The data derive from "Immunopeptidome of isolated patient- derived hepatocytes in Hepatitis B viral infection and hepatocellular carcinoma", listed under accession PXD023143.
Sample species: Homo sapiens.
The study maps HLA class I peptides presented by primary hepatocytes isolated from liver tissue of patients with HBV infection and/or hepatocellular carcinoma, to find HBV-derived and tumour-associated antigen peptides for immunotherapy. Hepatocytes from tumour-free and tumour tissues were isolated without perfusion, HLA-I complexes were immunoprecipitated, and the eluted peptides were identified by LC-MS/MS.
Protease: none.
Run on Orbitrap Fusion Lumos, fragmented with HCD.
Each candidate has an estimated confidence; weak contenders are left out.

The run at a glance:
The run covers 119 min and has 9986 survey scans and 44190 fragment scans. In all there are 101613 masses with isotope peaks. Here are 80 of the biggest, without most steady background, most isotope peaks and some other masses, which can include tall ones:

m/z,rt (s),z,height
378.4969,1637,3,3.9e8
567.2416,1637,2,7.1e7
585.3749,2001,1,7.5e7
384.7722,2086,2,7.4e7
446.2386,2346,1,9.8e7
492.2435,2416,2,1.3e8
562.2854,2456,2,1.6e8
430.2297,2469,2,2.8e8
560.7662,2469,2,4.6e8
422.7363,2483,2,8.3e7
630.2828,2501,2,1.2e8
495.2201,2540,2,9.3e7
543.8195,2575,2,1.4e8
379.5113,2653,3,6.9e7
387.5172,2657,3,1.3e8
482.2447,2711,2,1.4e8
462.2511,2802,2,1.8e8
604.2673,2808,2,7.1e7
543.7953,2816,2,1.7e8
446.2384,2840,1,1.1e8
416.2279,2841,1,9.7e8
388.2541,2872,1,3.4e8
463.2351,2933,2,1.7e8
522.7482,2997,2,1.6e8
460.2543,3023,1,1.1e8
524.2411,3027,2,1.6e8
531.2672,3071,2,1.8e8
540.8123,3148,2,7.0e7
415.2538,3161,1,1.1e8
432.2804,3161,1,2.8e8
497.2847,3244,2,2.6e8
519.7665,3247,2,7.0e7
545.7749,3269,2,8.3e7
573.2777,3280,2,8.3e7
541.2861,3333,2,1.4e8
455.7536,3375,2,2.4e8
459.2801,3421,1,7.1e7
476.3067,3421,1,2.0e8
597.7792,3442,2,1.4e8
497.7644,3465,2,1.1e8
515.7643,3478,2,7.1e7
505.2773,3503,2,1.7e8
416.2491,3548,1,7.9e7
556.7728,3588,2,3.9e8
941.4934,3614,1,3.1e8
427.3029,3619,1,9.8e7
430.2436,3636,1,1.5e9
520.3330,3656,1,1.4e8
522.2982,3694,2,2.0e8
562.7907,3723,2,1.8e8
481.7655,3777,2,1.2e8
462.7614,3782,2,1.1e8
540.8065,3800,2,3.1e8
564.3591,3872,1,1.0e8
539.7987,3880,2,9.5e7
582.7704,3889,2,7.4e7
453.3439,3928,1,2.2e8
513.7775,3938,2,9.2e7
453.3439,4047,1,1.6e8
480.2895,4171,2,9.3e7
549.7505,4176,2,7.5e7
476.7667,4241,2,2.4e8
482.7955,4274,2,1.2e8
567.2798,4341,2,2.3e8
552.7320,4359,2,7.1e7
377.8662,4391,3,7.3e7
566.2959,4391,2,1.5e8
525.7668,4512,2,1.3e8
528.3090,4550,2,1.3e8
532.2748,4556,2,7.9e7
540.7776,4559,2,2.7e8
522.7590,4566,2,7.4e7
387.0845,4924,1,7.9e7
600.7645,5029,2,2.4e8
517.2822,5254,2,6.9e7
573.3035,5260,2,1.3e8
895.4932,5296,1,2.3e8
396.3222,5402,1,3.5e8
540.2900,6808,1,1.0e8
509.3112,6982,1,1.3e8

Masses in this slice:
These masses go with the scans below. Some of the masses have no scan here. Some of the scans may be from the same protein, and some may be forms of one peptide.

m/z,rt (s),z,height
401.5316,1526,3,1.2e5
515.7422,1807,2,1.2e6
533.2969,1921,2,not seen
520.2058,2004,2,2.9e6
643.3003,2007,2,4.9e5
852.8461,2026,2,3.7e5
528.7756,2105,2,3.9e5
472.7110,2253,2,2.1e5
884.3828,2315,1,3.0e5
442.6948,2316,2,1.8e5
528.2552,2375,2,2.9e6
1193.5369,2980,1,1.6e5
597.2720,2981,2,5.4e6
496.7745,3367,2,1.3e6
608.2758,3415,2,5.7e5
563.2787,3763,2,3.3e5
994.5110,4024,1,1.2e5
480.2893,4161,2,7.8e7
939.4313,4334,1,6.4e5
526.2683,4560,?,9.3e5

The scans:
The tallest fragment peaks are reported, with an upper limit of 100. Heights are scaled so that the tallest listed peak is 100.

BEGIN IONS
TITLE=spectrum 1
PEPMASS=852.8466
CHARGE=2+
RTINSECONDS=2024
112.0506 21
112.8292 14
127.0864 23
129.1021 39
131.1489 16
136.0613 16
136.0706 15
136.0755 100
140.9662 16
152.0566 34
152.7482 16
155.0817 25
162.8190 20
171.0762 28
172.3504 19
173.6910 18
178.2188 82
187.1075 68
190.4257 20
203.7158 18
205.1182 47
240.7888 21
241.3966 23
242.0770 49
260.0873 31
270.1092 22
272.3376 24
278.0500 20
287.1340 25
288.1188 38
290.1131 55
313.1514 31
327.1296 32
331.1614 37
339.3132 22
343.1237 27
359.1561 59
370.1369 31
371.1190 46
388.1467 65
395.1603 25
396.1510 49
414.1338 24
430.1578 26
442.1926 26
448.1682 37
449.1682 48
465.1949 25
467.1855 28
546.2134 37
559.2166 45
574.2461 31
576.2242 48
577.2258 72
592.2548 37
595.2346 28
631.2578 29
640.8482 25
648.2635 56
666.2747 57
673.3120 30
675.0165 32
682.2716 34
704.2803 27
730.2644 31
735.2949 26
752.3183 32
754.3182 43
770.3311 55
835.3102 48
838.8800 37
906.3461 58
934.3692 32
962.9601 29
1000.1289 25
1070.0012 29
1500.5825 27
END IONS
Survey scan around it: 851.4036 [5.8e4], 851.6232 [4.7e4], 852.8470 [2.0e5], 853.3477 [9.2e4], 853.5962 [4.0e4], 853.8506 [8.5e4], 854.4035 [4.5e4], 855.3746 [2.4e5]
First choice: none found

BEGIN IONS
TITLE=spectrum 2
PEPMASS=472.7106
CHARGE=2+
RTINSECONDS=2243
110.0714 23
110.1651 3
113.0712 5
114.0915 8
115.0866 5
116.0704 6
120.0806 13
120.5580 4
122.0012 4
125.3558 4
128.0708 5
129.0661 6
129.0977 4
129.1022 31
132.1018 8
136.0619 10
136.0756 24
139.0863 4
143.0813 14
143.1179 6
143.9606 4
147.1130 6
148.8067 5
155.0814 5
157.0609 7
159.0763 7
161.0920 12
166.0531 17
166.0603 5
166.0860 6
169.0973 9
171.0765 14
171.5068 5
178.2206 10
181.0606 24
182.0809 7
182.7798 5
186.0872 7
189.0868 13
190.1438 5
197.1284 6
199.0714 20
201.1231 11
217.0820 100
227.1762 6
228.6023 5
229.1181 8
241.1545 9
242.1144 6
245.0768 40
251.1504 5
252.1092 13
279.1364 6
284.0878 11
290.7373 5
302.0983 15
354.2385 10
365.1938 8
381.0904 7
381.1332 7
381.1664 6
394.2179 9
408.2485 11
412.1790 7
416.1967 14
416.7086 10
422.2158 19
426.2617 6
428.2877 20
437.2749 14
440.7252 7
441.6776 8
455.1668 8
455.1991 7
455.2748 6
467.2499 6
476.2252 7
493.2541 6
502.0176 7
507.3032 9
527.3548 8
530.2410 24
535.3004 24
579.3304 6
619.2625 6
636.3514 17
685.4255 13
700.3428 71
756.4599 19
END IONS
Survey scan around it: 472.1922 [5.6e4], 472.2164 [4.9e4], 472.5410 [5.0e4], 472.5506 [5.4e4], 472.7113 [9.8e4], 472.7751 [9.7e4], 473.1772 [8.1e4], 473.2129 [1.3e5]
First choice: DEGLNHIM[+15.9949] [very high, 99%]
Source protein: Ubiquitin carboxyl-terminal hydrolase 4 (USP4, Q13107)
Fragment annotation: 217.0820: a2, 700.3428: y6, 245.0768: b2, 530.2410: y4, 110.0714: H immonium, 422.2158: internal GLNH, 166.0531: y1, 302.0983: b3, 416.1967: y3, 284.0878: b3-H2O, 365.1938: internal LNH, 279.1364: y2
Likely also present: STASAVPLAK/2 at m/z 472.77, with 147.1130: y1, 189.0868: b2, 428.2877: y4, 527.3548: y5, 685.4255: y7, 756.4599: y8

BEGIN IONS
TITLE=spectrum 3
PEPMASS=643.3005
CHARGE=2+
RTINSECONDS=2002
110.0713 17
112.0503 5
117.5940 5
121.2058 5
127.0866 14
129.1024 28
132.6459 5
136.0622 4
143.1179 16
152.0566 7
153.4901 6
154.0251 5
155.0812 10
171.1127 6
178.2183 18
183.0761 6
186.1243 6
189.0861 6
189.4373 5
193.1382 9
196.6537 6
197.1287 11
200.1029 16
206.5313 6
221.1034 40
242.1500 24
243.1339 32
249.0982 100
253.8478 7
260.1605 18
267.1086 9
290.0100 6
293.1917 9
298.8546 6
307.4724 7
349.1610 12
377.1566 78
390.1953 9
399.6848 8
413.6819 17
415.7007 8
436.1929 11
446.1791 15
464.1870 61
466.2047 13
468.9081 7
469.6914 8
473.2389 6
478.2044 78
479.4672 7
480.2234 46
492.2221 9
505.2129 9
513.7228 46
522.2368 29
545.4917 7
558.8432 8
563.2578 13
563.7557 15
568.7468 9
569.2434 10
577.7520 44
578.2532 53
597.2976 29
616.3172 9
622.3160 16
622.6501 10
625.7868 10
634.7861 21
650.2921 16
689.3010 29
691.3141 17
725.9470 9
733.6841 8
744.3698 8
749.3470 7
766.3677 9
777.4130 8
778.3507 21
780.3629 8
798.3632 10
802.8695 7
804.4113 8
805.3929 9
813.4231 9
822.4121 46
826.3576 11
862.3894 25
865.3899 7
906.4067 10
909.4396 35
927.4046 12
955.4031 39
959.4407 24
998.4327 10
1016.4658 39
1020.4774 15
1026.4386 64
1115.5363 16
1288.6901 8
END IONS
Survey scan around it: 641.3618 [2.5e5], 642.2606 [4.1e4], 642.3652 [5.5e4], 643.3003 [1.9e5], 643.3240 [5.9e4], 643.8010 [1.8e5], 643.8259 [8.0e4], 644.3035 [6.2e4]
First choice: [-17.0265]-QHQSPQHEAQL [very high, 99%]
Source protein: Suppressor of tumorigenicity 7 protein-like (ST7L, Q8TDW4)
Fragment annotation: 249.0982: b2, 377.1566: b3, 478.2044: b8++, 1026.4386: b9, 464.1870: b4, 578.2532: b10++ isotope, 513.7228: b9++, 822.4121: y7, 577.7520: b10++, 221.1034: a2, 955.4031: b8, 909.4396: y8, 243.1339: y2-NH3, 689.3010: b6, 597.2976: y5, 242.1500: y2-H2O, 634.7861: precursor-NH3++, 260.1605: y2, 110.0713: H immonium, 691.3141: internal PQHEAQ, 413.6819: b7++, 200.1029: internal AQ, 1020.4774: y9-NH3, 446.1791: b4-H2O, 563.2578: internal PQHEA, 466.2047: internal QHEA, 349.1610: a3, 927.4046: a8, 826.3576: b7, 436.1929: a4, 569.2434: b10-NH3++, 798.3632: a7, 267.1086: internal HE, 568.7468: b10-H2O++, 492.2221: internal PQHE, 505.2129: b9-NH3++, 469.6914: b8-NH3++

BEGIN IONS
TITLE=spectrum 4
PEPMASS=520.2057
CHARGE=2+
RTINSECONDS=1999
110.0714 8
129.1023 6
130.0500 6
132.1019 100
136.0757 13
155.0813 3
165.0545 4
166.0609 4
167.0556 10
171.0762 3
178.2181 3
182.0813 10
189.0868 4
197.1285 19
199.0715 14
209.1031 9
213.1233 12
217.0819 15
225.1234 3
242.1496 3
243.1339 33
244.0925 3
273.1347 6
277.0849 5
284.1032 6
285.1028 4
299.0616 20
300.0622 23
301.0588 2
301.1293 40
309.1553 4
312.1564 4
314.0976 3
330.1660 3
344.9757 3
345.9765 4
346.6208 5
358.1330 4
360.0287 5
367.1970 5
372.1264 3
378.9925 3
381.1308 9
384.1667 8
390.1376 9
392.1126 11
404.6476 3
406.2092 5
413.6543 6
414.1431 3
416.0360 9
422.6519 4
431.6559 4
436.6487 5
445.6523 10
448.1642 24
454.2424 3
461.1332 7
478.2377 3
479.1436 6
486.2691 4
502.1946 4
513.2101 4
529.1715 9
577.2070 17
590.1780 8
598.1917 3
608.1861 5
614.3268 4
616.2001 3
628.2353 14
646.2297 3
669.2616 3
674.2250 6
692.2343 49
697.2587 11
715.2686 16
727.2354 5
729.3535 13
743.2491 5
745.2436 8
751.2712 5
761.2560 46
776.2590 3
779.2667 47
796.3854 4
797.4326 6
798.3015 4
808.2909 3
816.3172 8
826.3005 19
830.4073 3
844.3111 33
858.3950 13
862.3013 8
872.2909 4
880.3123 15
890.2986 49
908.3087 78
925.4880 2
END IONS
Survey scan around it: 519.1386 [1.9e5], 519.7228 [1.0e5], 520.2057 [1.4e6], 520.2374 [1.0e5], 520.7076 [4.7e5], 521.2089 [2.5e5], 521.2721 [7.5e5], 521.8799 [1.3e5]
First choice: YHM[+15.9949]EDSEI [very high, 99%]
Source protein: Protein OS-9 (OS9, Q13438)
Fragment annotation: 132.1019: y1, 908.3087: b7, 890.2986: b7-H2O, 692.2343: b5, 779.2667: b6, 761.2560: b6-H2O, 301.1293: b2, 243.1339: y2-H2O, 844.3111: b7-CH4SO, 448.1642: b3, 577.2070: b4, 715.2686: b6-CH4SO, 880.3123: a7, 217.0819: internal SE, 199.0715: internal SE-H2O, 628.2353: b5-CH4SO, 136.0757: Y immonium, 392.1126: internal M[+15.9949]ED, 445.6523: b7-H2O++, 381.1308: b6-H2O++, 529.1715: internal HM[+15.9949]ED, 390.1376: b6++, 384.1667: b3-CH4SO, 110.0714: H immonium, 479.1436: internal M[+15.9949]EDS, 674.2250: b5-H2O, 273.1347: a2, 751.2712: a6, 277.0849: internal M[+15.9949]E, 346.6208: b5++, 285.1028: internal HM[+15.9949], 513.2101: b4-CH4SO, 189.0868: internal SE-CO, 330.1660: y3-H2O, 414.1431: internal HM[+15.9949]E

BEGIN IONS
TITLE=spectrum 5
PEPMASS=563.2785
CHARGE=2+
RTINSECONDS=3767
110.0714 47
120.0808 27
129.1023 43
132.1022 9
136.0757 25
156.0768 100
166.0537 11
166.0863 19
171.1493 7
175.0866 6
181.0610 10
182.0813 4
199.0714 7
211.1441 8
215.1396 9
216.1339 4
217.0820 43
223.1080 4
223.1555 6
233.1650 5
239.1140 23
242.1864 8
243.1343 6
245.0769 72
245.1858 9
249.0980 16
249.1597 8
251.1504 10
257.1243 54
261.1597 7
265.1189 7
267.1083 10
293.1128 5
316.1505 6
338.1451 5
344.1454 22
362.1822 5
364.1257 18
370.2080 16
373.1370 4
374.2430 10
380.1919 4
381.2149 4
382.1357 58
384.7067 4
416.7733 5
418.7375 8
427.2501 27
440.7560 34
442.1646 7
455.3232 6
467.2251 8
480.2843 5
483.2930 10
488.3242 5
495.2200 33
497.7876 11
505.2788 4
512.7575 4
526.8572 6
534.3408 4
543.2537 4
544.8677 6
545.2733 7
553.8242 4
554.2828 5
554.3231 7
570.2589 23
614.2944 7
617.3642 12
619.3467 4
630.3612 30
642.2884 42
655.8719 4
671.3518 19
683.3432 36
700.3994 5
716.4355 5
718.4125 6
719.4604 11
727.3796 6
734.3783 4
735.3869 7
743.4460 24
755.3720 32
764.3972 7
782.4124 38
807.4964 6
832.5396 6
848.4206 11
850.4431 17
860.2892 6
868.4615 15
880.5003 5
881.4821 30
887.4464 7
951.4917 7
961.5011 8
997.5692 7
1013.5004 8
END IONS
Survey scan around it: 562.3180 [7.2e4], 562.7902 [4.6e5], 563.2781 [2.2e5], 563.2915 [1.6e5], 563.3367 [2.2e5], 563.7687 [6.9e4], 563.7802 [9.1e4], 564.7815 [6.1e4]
First choice: DEVVLKFEM[+15.9949] [very high, 99%]
Source protein: Procollagen-lysine,2-oxoglutarate 5-dioxygenase 1 (PLOD1, Q02809)
Fragment annotation: 245.0769: b2, 217.0820: a2, 782.4124: y6, 683.3432: y5, 881.4821: y7, 120.0808: F immonium, 570.2589: y4, 344.1454: b3, 166.0537: y1, 442.1646: y3, 764.3972: y6-H2O, 718.4125: y6-CH4SO, 316.1505: a3, 488.3242: internal VLKF, 619.3467: y5-CH4SO
Likely also present: DEHLFIITH/2 at m/z 562.79, with 156.0768: y1, 257.1243: y2, 370.2080: y3, 382.1357: b3, 483.2930: y4, 495.2200: b4, 630.3612: y5, 642.2884: b5, 743.4460: y6, 755.3720: b6, 868.4615: b7, 880.5003: y7

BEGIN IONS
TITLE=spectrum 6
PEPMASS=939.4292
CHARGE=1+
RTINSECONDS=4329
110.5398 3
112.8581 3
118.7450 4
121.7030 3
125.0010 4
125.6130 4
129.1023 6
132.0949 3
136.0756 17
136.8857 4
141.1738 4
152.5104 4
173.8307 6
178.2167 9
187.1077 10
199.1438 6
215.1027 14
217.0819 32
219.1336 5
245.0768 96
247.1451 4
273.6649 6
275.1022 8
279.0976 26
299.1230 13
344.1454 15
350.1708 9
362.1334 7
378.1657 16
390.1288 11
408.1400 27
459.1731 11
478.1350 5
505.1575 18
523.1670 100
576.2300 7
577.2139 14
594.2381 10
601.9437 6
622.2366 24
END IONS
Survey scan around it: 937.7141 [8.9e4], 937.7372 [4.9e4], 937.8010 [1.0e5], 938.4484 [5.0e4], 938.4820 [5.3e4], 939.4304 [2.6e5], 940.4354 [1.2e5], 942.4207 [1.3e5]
First choice: DEYDVVSL [very high, 99%]
Source protein: Nitric oxide synthase 3 (NOS3, P29474)
Fragment annotation: 523.1670: b4, 245.0768: b2, 217.0819: a2, 408.1400: b3, 279.0976: internal YD, 622.2366: b5, 505.1575: b4-H2O, 136.0756: Y immonium, 378.1657: internal YDV, 215.1027: internal DV, 594.2381: a5, 187.1077: internal VS, 199.1438: internal VV, 219.1336: y2

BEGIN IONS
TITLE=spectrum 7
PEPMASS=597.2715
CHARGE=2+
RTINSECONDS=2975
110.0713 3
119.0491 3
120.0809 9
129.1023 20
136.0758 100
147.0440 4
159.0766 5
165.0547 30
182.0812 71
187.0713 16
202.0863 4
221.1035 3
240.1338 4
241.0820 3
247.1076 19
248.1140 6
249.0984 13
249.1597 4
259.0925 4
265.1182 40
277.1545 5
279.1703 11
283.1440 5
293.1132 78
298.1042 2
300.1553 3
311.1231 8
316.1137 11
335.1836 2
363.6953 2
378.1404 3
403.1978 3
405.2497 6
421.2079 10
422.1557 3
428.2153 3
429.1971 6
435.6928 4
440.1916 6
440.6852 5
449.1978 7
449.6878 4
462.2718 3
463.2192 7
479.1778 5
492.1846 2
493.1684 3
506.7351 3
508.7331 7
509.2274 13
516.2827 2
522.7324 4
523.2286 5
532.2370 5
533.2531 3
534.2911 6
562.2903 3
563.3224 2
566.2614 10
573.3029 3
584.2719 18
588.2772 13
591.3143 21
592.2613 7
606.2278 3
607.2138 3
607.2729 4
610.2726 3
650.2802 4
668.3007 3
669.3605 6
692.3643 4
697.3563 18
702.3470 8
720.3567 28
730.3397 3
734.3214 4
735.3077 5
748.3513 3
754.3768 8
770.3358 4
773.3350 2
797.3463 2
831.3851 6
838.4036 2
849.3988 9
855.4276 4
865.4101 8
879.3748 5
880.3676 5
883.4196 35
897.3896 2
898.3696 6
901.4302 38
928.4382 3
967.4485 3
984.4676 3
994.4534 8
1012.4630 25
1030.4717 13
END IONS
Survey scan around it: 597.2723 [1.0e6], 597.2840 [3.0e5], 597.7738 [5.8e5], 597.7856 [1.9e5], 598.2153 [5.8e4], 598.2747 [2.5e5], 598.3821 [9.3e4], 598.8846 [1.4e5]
First choice: YEKYLGEEY [very high, 99%]
Source protein: Serotransferrin (TF, P02787)
Fragment annotation: 136.0758: Y immonium, 293.1132: b2, 182.0812: y1, 265.1182: a2, 901.4302: y7, 883.4196: b7, 1012.4630: b8, 697.3563: b5, 584.2719: b4, 187.0713: internal GE, 1030.4717: y8, 316.1137: internal GEE, 566.2614: b4-H2O, 421.2079: b3, 865.4101: b7-H2O, 994.4534: b8-H2O, 754.3768: b6, 311.1231: y2, 592.2613: y5-H2O, 463.2192: internal YLGE, 669.3605: a5, 429.1971: internal LGEE, 534.2911: internal EKYL, 405.2497: internal KYL, 159.0766: internal GE-CO, 479.1778: y4-H2O, 277.1545: internal YL, 249.1597: internal YL-CO, 855.4276: a7, 259.0925: internal EE, 241.0820: internal EE-H2O, 403.1978: b3-H2O, 462.2718: internal KYLG, 984.4676: a8, 610.2726: y5, 422.1557: y3-H2O, 300.1553: internal LGE, 506.7351: b8++, 298.1042: internal GEE-H2O, 773.3350: y6

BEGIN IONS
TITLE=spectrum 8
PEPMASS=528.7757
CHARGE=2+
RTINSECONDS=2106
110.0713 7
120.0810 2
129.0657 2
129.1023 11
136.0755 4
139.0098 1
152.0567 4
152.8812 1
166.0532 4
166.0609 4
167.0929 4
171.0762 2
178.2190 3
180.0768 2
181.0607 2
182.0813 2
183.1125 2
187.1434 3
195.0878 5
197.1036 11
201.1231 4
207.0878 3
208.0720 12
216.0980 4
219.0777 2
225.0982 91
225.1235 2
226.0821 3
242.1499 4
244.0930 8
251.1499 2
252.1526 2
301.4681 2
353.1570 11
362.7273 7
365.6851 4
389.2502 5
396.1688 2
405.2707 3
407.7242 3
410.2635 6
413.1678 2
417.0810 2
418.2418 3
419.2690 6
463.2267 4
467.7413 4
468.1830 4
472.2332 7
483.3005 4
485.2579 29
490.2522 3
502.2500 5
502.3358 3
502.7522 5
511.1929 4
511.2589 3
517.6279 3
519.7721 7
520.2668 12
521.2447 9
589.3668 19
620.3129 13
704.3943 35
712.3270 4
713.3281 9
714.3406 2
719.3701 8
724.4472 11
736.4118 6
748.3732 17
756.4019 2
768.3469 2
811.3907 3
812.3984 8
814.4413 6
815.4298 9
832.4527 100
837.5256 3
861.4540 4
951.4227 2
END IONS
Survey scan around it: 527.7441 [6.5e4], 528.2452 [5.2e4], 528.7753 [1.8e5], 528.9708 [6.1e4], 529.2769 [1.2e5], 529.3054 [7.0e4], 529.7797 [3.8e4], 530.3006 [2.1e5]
First choice: SHQDSITRL [very high, 99%]
Source protein: Lysine-specific demethylase 3B (KDM3B, Q7LBC6)
Fragment annotation: 832.4527: y7, 225.0982: b2, 704.3943: y6, 485.2579: y8++, 589.3668: y5, 520.2668: precursor-NH3++, 353.1570: b3, 197.1036: a2, 815.4298: y7-NH3, 244.0930: internal QD, 110.0713: H immonium, 519.7721: precursor-H2O++, 814.4413: y7-H2O, 389.2502: y3, 463.2267: b8++, 216.0980: internal QD-CO, 468.1830: b4, 201.1231: internal SI, 407.7242: y7-H2O++, 226.0821: b4-NH3++, 207.0878: b2-H2O, 502.3358: y4, 183.1125: internal SI-H2O

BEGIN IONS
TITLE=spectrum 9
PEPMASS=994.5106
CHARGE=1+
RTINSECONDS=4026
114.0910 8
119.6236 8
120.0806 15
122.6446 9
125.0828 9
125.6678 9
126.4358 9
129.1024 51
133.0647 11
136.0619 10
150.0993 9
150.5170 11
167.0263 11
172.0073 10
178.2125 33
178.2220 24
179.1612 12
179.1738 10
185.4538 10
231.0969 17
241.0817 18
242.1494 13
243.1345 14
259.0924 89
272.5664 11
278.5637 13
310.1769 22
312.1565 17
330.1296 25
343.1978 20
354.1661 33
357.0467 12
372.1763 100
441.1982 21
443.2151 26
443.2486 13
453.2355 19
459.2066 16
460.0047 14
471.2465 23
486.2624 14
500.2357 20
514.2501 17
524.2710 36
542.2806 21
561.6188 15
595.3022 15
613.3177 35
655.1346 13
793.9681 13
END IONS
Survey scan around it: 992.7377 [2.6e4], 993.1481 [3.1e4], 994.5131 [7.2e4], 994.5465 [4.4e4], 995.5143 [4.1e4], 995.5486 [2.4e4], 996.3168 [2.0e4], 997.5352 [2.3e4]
First choice: EELVAAVTY [very high, 99%]
Source protein: Polyphosphoinositide phosphatase (FIG4, Q92562)
Fragment annotation: 372.1763: b3, 259.0924: b2, 524.2710: y5, 613.3177: b6, 471.2465: b4, 542.2806: b5, 343.1978: internal AAVT, 453.2355: y4, 231.0969: a2, 595.3022: b6-H2O, 242.1494: internal VAA, 443.2486: a4

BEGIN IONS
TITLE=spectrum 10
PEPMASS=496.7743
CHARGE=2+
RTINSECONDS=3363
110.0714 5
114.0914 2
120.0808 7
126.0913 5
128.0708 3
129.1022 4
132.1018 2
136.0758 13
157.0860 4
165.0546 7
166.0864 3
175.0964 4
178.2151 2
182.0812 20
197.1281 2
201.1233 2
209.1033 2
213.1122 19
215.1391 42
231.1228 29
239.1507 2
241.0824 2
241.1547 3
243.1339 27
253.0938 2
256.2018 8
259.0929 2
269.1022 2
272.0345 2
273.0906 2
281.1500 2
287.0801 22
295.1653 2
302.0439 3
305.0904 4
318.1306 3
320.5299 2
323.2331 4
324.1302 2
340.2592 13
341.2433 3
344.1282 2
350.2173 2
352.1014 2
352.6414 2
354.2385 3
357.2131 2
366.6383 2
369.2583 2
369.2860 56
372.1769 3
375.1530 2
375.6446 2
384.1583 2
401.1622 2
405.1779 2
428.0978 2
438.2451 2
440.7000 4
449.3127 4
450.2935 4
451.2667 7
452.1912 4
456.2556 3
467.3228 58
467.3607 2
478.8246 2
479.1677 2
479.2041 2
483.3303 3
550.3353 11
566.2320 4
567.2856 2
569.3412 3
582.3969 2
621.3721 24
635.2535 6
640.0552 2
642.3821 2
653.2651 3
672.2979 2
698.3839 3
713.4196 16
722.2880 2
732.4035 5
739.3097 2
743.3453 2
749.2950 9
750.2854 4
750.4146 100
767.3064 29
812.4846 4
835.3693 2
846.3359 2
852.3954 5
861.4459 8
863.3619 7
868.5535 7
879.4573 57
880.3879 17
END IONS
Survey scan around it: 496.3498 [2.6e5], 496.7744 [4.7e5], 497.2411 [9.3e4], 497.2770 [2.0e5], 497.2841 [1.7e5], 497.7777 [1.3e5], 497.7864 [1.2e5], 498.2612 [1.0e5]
First choice: IEEAVRLY [very high, 99%]
Source protein: UDP-N-acetylglucosamine--peptide N-acetylglucosaminyltransferase 110 kDa subunit (OGT, O15294)
Fragment annotation: 750.4146: y6, 879.4573: y7, 215.1391: a2, 243.1339: b2, 621.3721: y5, 182.0812: y1, 136.0758: Y immonium, 550.3353: y4, 861.4459: y7-H2O, 451.2667: y3, 732.4035: y6-H2O, 372.1769: b3, 456.2556: internal EAVR, 698.3839: b6, 295.1653: y2, 369.2583: internal VRL

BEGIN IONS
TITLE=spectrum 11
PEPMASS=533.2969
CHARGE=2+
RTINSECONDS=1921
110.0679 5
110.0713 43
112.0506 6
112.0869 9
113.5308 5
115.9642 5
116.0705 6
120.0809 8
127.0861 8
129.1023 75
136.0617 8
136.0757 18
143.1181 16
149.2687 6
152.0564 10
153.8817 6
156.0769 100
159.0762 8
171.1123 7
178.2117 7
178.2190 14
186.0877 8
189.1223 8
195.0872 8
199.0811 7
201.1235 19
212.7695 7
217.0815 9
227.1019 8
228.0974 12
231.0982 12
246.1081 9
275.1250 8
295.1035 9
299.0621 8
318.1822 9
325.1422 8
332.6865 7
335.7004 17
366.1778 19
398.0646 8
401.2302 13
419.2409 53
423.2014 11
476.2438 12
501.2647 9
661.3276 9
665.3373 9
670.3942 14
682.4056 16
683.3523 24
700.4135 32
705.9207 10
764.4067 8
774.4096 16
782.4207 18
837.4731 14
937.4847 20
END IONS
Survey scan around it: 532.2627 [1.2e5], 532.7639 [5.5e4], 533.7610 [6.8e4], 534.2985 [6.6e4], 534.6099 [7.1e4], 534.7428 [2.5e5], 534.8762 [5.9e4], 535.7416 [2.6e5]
First choice: VEHGLFVKH [very high, 99%]
Source protein: Ubiquitin carboxyl-terminal hydrolase 4 (USP4, Q13107)
Fragment annotation: 156.0769: y1, 419.2409: y7++, 110.0713: H immonium, 700.4135: y6, 683.3523: b6, 201.1235: a2, 366.1778: b3, 782.4207: b7, 143.1181: internal GL-CO, 837.4731: y7, 423.2014: b4, 665.3373: b6-H2O, 318.1822: internal GLF, 120.0809: F immonium, 764.4067: b7-H2O, 195.0872: internal HG, 171.1123: internal GL

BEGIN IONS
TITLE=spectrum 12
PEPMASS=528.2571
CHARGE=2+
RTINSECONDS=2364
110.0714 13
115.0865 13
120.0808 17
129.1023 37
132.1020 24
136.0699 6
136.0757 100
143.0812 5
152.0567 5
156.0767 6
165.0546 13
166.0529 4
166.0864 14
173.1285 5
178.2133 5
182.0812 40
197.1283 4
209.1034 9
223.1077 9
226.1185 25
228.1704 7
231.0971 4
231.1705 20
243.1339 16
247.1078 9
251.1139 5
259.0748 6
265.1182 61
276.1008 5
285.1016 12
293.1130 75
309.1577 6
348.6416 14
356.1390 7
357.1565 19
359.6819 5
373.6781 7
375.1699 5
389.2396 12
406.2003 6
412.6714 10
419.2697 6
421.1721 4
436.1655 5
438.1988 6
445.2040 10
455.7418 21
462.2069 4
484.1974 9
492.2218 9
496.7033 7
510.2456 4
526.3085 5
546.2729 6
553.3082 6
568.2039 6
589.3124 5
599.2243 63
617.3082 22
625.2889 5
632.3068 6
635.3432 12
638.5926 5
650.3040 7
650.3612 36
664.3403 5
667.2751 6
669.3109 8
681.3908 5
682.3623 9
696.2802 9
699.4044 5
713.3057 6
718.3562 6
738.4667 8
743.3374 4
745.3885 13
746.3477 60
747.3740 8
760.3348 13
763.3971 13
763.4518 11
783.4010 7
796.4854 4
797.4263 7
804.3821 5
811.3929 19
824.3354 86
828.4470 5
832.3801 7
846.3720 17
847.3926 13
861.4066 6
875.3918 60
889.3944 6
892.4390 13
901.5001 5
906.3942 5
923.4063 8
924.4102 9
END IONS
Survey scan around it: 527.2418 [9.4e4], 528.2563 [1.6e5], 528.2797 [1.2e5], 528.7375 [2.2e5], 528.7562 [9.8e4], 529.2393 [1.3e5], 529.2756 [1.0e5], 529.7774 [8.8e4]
First choice: YEQM[+15.9949]VKEL [very high, 99%]
Source protein: NF-kappa-B inhibitor alpha (NFKBIA, P25963)
Fragment annotation: 136.0757: Y immonium, 293.1130: b2, 265.1182: a2, 132.1020: y1, 243.1339: y2-H2O, 892.4390: y7, 763.3971: y6, 745.3885: y6-H2O, 635.3432: y5, 389.2396: y3, 924.4102: b7, 568.2039: b4, 667.2751: b5, 906.3942: b7-H2O, 375.1699: internal QM[+15.9949]V, 828.4470: y7-CH4SO, 699.4044: y6-CH4SO, 421.1721: b3
Likely also present: M[+15.9949]HAQDPQVL/2 at m/z 527.75, with 231.1705: y2, 285.1016: b2, 356.1390: b3, 484.1974: b4, 599.2243: b5, 696.2802: b6, 824.3354: b7, 923.4063: b8

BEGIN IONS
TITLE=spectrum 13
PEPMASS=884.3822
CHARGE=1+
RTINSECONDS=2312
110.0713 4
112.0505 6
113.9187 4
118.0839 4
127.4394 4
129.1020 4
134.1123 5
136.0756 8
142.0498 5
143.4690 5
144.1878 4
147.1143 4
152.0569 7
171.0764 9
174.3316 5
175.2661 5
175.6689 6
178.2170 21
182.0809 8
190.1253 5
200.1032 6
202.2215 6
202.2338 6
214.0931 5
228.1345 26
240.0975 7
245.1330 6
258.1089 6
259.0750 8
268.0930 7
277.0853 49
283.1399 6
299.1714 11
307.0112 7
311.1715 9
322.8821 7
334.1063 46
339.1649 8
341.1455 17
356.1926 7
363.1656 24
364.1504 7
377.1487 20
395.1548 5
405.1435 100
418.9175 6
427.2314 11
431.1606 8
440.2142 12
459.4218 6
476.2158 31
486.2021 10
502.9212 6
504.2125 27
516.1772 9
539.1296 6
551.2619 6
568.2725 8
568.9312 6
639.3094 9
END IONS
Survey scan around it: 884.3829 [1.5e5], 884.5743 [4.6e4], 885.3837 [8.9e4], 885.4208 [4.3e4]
First choice: M[+15.9949]EGAVQAY [very high, 99%]
Source protein: UDP-N-acetylglucosamine--peptide N-acetylglucosaminyltransferase 110 kDa subunit (OGT, O15294)
Fragment annotation: 405.1435: b4, 277.0853: b2, 334.1063: b3, 476.2158: a5, 504.2125: b5, 228.1345: internal GAV, 363.1656: y3-H2O, 377.1487: a4, 341.1455: b4-CH4SO, 440.2142: b5-CH4SO, 299.1714: internal AVQ, 486.2021: b5-H2O, 639.3094: b7-CH4SO, 182.0809: y1, 568.2725: b6-CH4SO, 136.0756: Y immonium, 356.1926: internal GAVQ, 240.0975: internal EGA-H2O, 258.1089: internal EGA

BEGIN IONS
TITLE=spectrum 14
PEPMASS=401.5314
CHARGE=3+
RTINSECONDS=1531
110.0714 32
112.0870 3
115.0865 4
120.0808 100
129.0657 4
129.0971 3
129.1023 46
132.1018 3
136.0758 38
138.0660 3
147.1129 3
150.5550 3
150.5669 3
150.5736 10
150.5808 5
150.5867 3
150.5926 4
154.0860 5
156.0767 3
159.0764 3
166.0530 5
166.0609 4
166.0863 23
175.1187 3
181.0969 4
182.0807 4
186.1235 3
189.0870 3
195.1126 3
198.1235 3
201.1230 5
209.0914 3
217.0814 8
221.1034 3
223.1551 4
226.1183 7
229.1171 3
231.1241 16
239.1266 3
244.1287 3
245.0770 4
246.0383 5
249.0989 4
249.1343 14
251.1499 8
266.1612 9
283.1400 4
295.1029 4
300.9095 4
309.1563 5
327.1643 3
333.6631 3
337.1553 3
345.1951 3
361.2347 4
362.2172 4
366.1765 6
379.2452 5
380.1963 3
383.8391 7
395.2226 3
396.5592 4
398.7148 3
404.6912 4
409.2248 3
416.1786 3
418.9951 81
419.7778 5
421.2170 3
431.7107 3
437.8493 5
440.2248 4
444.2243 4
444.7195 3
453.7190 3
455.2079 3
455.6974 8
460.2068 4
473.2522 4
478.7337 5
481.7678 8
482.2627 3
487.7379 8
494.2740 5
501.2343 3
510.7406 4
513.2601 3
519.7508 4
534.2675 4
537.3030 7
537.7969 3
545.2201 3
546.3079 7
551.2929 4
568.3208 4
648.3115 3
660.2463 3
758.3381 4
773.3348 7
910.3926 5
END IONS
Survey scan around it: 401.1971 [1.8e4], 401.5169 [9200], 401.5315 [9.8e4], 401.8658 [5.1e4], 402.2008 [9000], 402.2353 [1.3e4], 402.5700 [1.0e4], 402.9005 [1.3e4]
First choice: KHLDGKDENF [very high, 99%]
Source protein: M-phase phosphoprotein 8 (MPHOSPH8, Q99549)
Fragment annotation: 120.0808: F immonium, 110.0714: H immonium, 166.0863: y1, 249.1343: b2-NH3, 266.1612: b2, 366.1765: internal HLD, 379.2452: b3, 494.2740: b4, 361.2347: b3-H2O, 362.2172: b3-NH3, 551.2929: b5, 510.7406: b9-NH3++, 460.2068: y8-H2O++, 534.2675: b5-NH3, 239.1266: b4-NH3++, 453.7190: b8-NH3++, 416.1786: internal DGKD

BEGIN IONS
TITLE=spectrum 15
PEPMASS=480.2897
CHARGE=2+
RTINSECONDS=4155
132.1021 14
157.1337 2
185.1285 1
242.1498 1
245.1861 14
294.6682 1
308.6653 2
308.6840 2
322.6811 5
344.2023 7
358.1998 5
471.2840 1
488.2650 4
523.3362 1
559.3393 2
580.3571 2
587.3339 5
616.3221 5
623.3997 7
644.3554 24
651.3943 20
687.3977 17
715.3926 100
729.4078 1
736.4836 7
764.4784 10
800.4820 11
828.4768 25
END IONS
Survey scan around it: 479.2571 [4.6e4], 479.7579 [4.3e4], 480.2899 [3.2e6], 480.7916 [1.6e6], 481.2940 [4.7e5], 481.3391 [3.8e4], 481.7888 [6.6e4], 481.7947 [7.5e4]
First choice: M[+15.9949]RLAVGALL [very high, 99%]
Source protein: Serotransferrin (TF, P02787)
Fragment annotation: 715.3926: b7, 828.4768: b8, 644.3554: b6, 651.3943: b7-CH4SO, 687.3977: a7, 245.1861: y2, 132.1021: y1, 800.4820: a8, 764.4784: b8-CH4SO, 587.3339: b5, 322.6811: b6++, 358.1998: b7++, 488.2650: b4, 580.3571: b6-CH4SO, 559.3393: a5, 157.1337: internal LA-CO, 185.1285: internal LA, 242.1498: internal GAL, 523.3362: b5-CH4SO, 471.2840: precursor-H2O++

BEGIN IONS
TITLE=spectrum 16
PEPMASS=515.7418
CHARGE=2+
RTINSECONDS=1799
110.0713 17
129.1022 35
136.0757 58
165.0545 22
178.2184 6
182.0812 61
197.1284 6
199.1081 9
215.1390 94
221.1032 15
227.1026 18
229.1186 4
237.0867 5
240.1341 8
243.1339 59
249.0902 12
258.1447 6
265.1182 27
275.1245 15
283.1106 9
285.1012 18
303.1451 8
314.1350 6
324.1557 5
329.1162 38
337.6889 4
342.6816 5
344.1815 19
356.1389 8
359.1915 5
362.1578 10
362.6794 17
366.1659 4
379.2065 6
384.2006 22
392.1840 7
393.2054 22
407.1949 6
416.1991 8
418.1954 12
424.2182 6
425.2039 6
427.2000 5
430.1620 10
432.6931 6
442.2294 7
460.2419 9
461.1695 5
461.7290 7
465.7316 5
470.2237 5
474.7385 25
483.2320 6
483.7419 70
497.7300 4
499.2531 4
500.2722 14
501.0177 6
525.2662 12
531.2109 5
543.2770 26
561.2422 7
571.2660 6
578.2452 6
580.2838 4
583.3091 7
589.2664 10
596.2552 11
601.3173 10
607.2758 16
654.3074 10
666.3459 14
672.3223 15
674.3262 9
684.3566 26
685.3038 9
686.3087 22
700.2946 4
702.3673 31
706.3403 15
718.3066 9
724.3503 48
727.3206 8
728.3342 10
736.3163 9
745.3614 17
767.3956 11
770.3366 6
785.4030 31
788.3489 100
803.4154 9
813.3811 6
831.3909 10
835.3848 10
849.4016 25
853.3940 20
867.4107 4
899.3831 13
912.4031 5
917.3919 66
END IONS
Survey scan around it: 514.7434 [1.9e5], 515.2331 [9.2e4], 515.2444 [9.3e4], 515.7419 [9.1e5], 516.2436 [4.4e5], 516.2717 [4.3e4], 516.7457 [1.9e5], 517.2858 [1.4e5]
First choice: LEKETTM[+15.9949]Y [very high, 99%]
Source protein: Alpha-taxilin (TXLNA, P40222)
Fragment annotation: 788.3489: y6, 215.1390: a2, 483.7419: precursor-CH4SO++, 917.3919: y7, 182.0812: y1, 243.1339: b2, 136.0757: Y immonium, 724.3503: y6-CH4SO, 329.1162: y2, 702.3673: b6, 785.4030: b7-CH4SO, 265.1182: y2-CH4SO, 684.3566: b6-H2O, 849.4016: b7, 853.3940: y7-CH4SO, 500.2722: b4, 899.3831: y7-H2O, 249.0902: internal TM[+15.9949], 596.2552: y5-CH4SO, 831.3909: b7-H2O, 601.3173: b5, 430.1620: y3, 460.2419: internal KETT, 416.1991: b7-H2O++, 240.1341: internal EK-H2O, 583.3091: b5-H2O, 770.3366: y6-H2O, 425.2039: b7++, 258.1447: internal EK, 342.6816: b6-H2O++, 531.2109: y4, 359.1915: internal KET, 366.1659: y3-CH4SO

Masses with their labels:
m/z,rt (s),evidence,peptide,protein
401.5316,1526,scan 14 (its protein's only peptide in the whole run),KHLDGKDENF,MPHOSPH8 (rests on one peptide)
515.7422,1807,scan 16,LEKETTM[+15.9949]Y,TXLNA
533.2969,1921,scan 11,VEHGLFVKH,USP4
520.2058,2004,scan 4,YHM[+15.9949]EDSEI,OS9
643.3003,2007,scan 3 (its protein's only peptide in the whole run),[-17.0265]-QHQSPQHEAQL,ST7L (rests on one peptide)
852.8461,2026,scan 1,unknown,-
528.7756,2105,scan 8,SHQDSITRL,KDM3B
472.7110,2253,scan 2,DEGLNHIM[+15.9949],USP4
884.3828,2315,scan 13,M[+15.9949]EGAVQAY,OGT
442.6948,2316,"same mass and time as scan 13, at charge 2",M[+15.9949]EGAVQAY,OGT
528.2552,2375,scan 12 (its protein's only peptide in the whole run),YEQM[+15.9949]VKEL,NFKBIA (rests on one peptide)
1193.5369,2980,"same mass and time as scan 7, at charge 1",YEKYLGEEY,TF
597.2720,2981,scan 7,YEKYLGEEY,TF
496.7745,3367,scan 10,IEEAVRLY,OGT
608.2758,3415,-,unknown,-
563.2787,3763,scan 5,DEVVLKFEM[+15.9949],PLOD1
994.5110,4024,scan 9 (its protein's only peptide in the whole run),EELVAAVTY,FIG4 (rests on one peptide)
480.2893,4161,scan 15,M[+15.9949]RLAVGALL,TF
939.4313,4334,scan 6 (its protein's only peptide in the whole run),DEYDVVSL,NOS3 (rests on one peptide)
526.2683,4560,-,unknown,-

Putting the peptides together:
- Scans 2 and 11: 2 peptides of Ubiquitin carboxyl-terminal hydrolase 4 (USP4, Q13107). These scans cover residues 122-130 and 550-557 of its 963 residues.
- Scans 7 and 15: 2 peptides of Serotransferrin (TF, P02787). These scans cover residues 1-9 and 666-674 of its 698 residues.
- Scans 10 and 13: 2 peptides of UDP-N-acetylglucosamine--peptide N-acetylglucosaminyltransferase 110 kDa subunit (OGT, O15294). These scans cover residues 139-146 and 343-350 of its 1046 residues.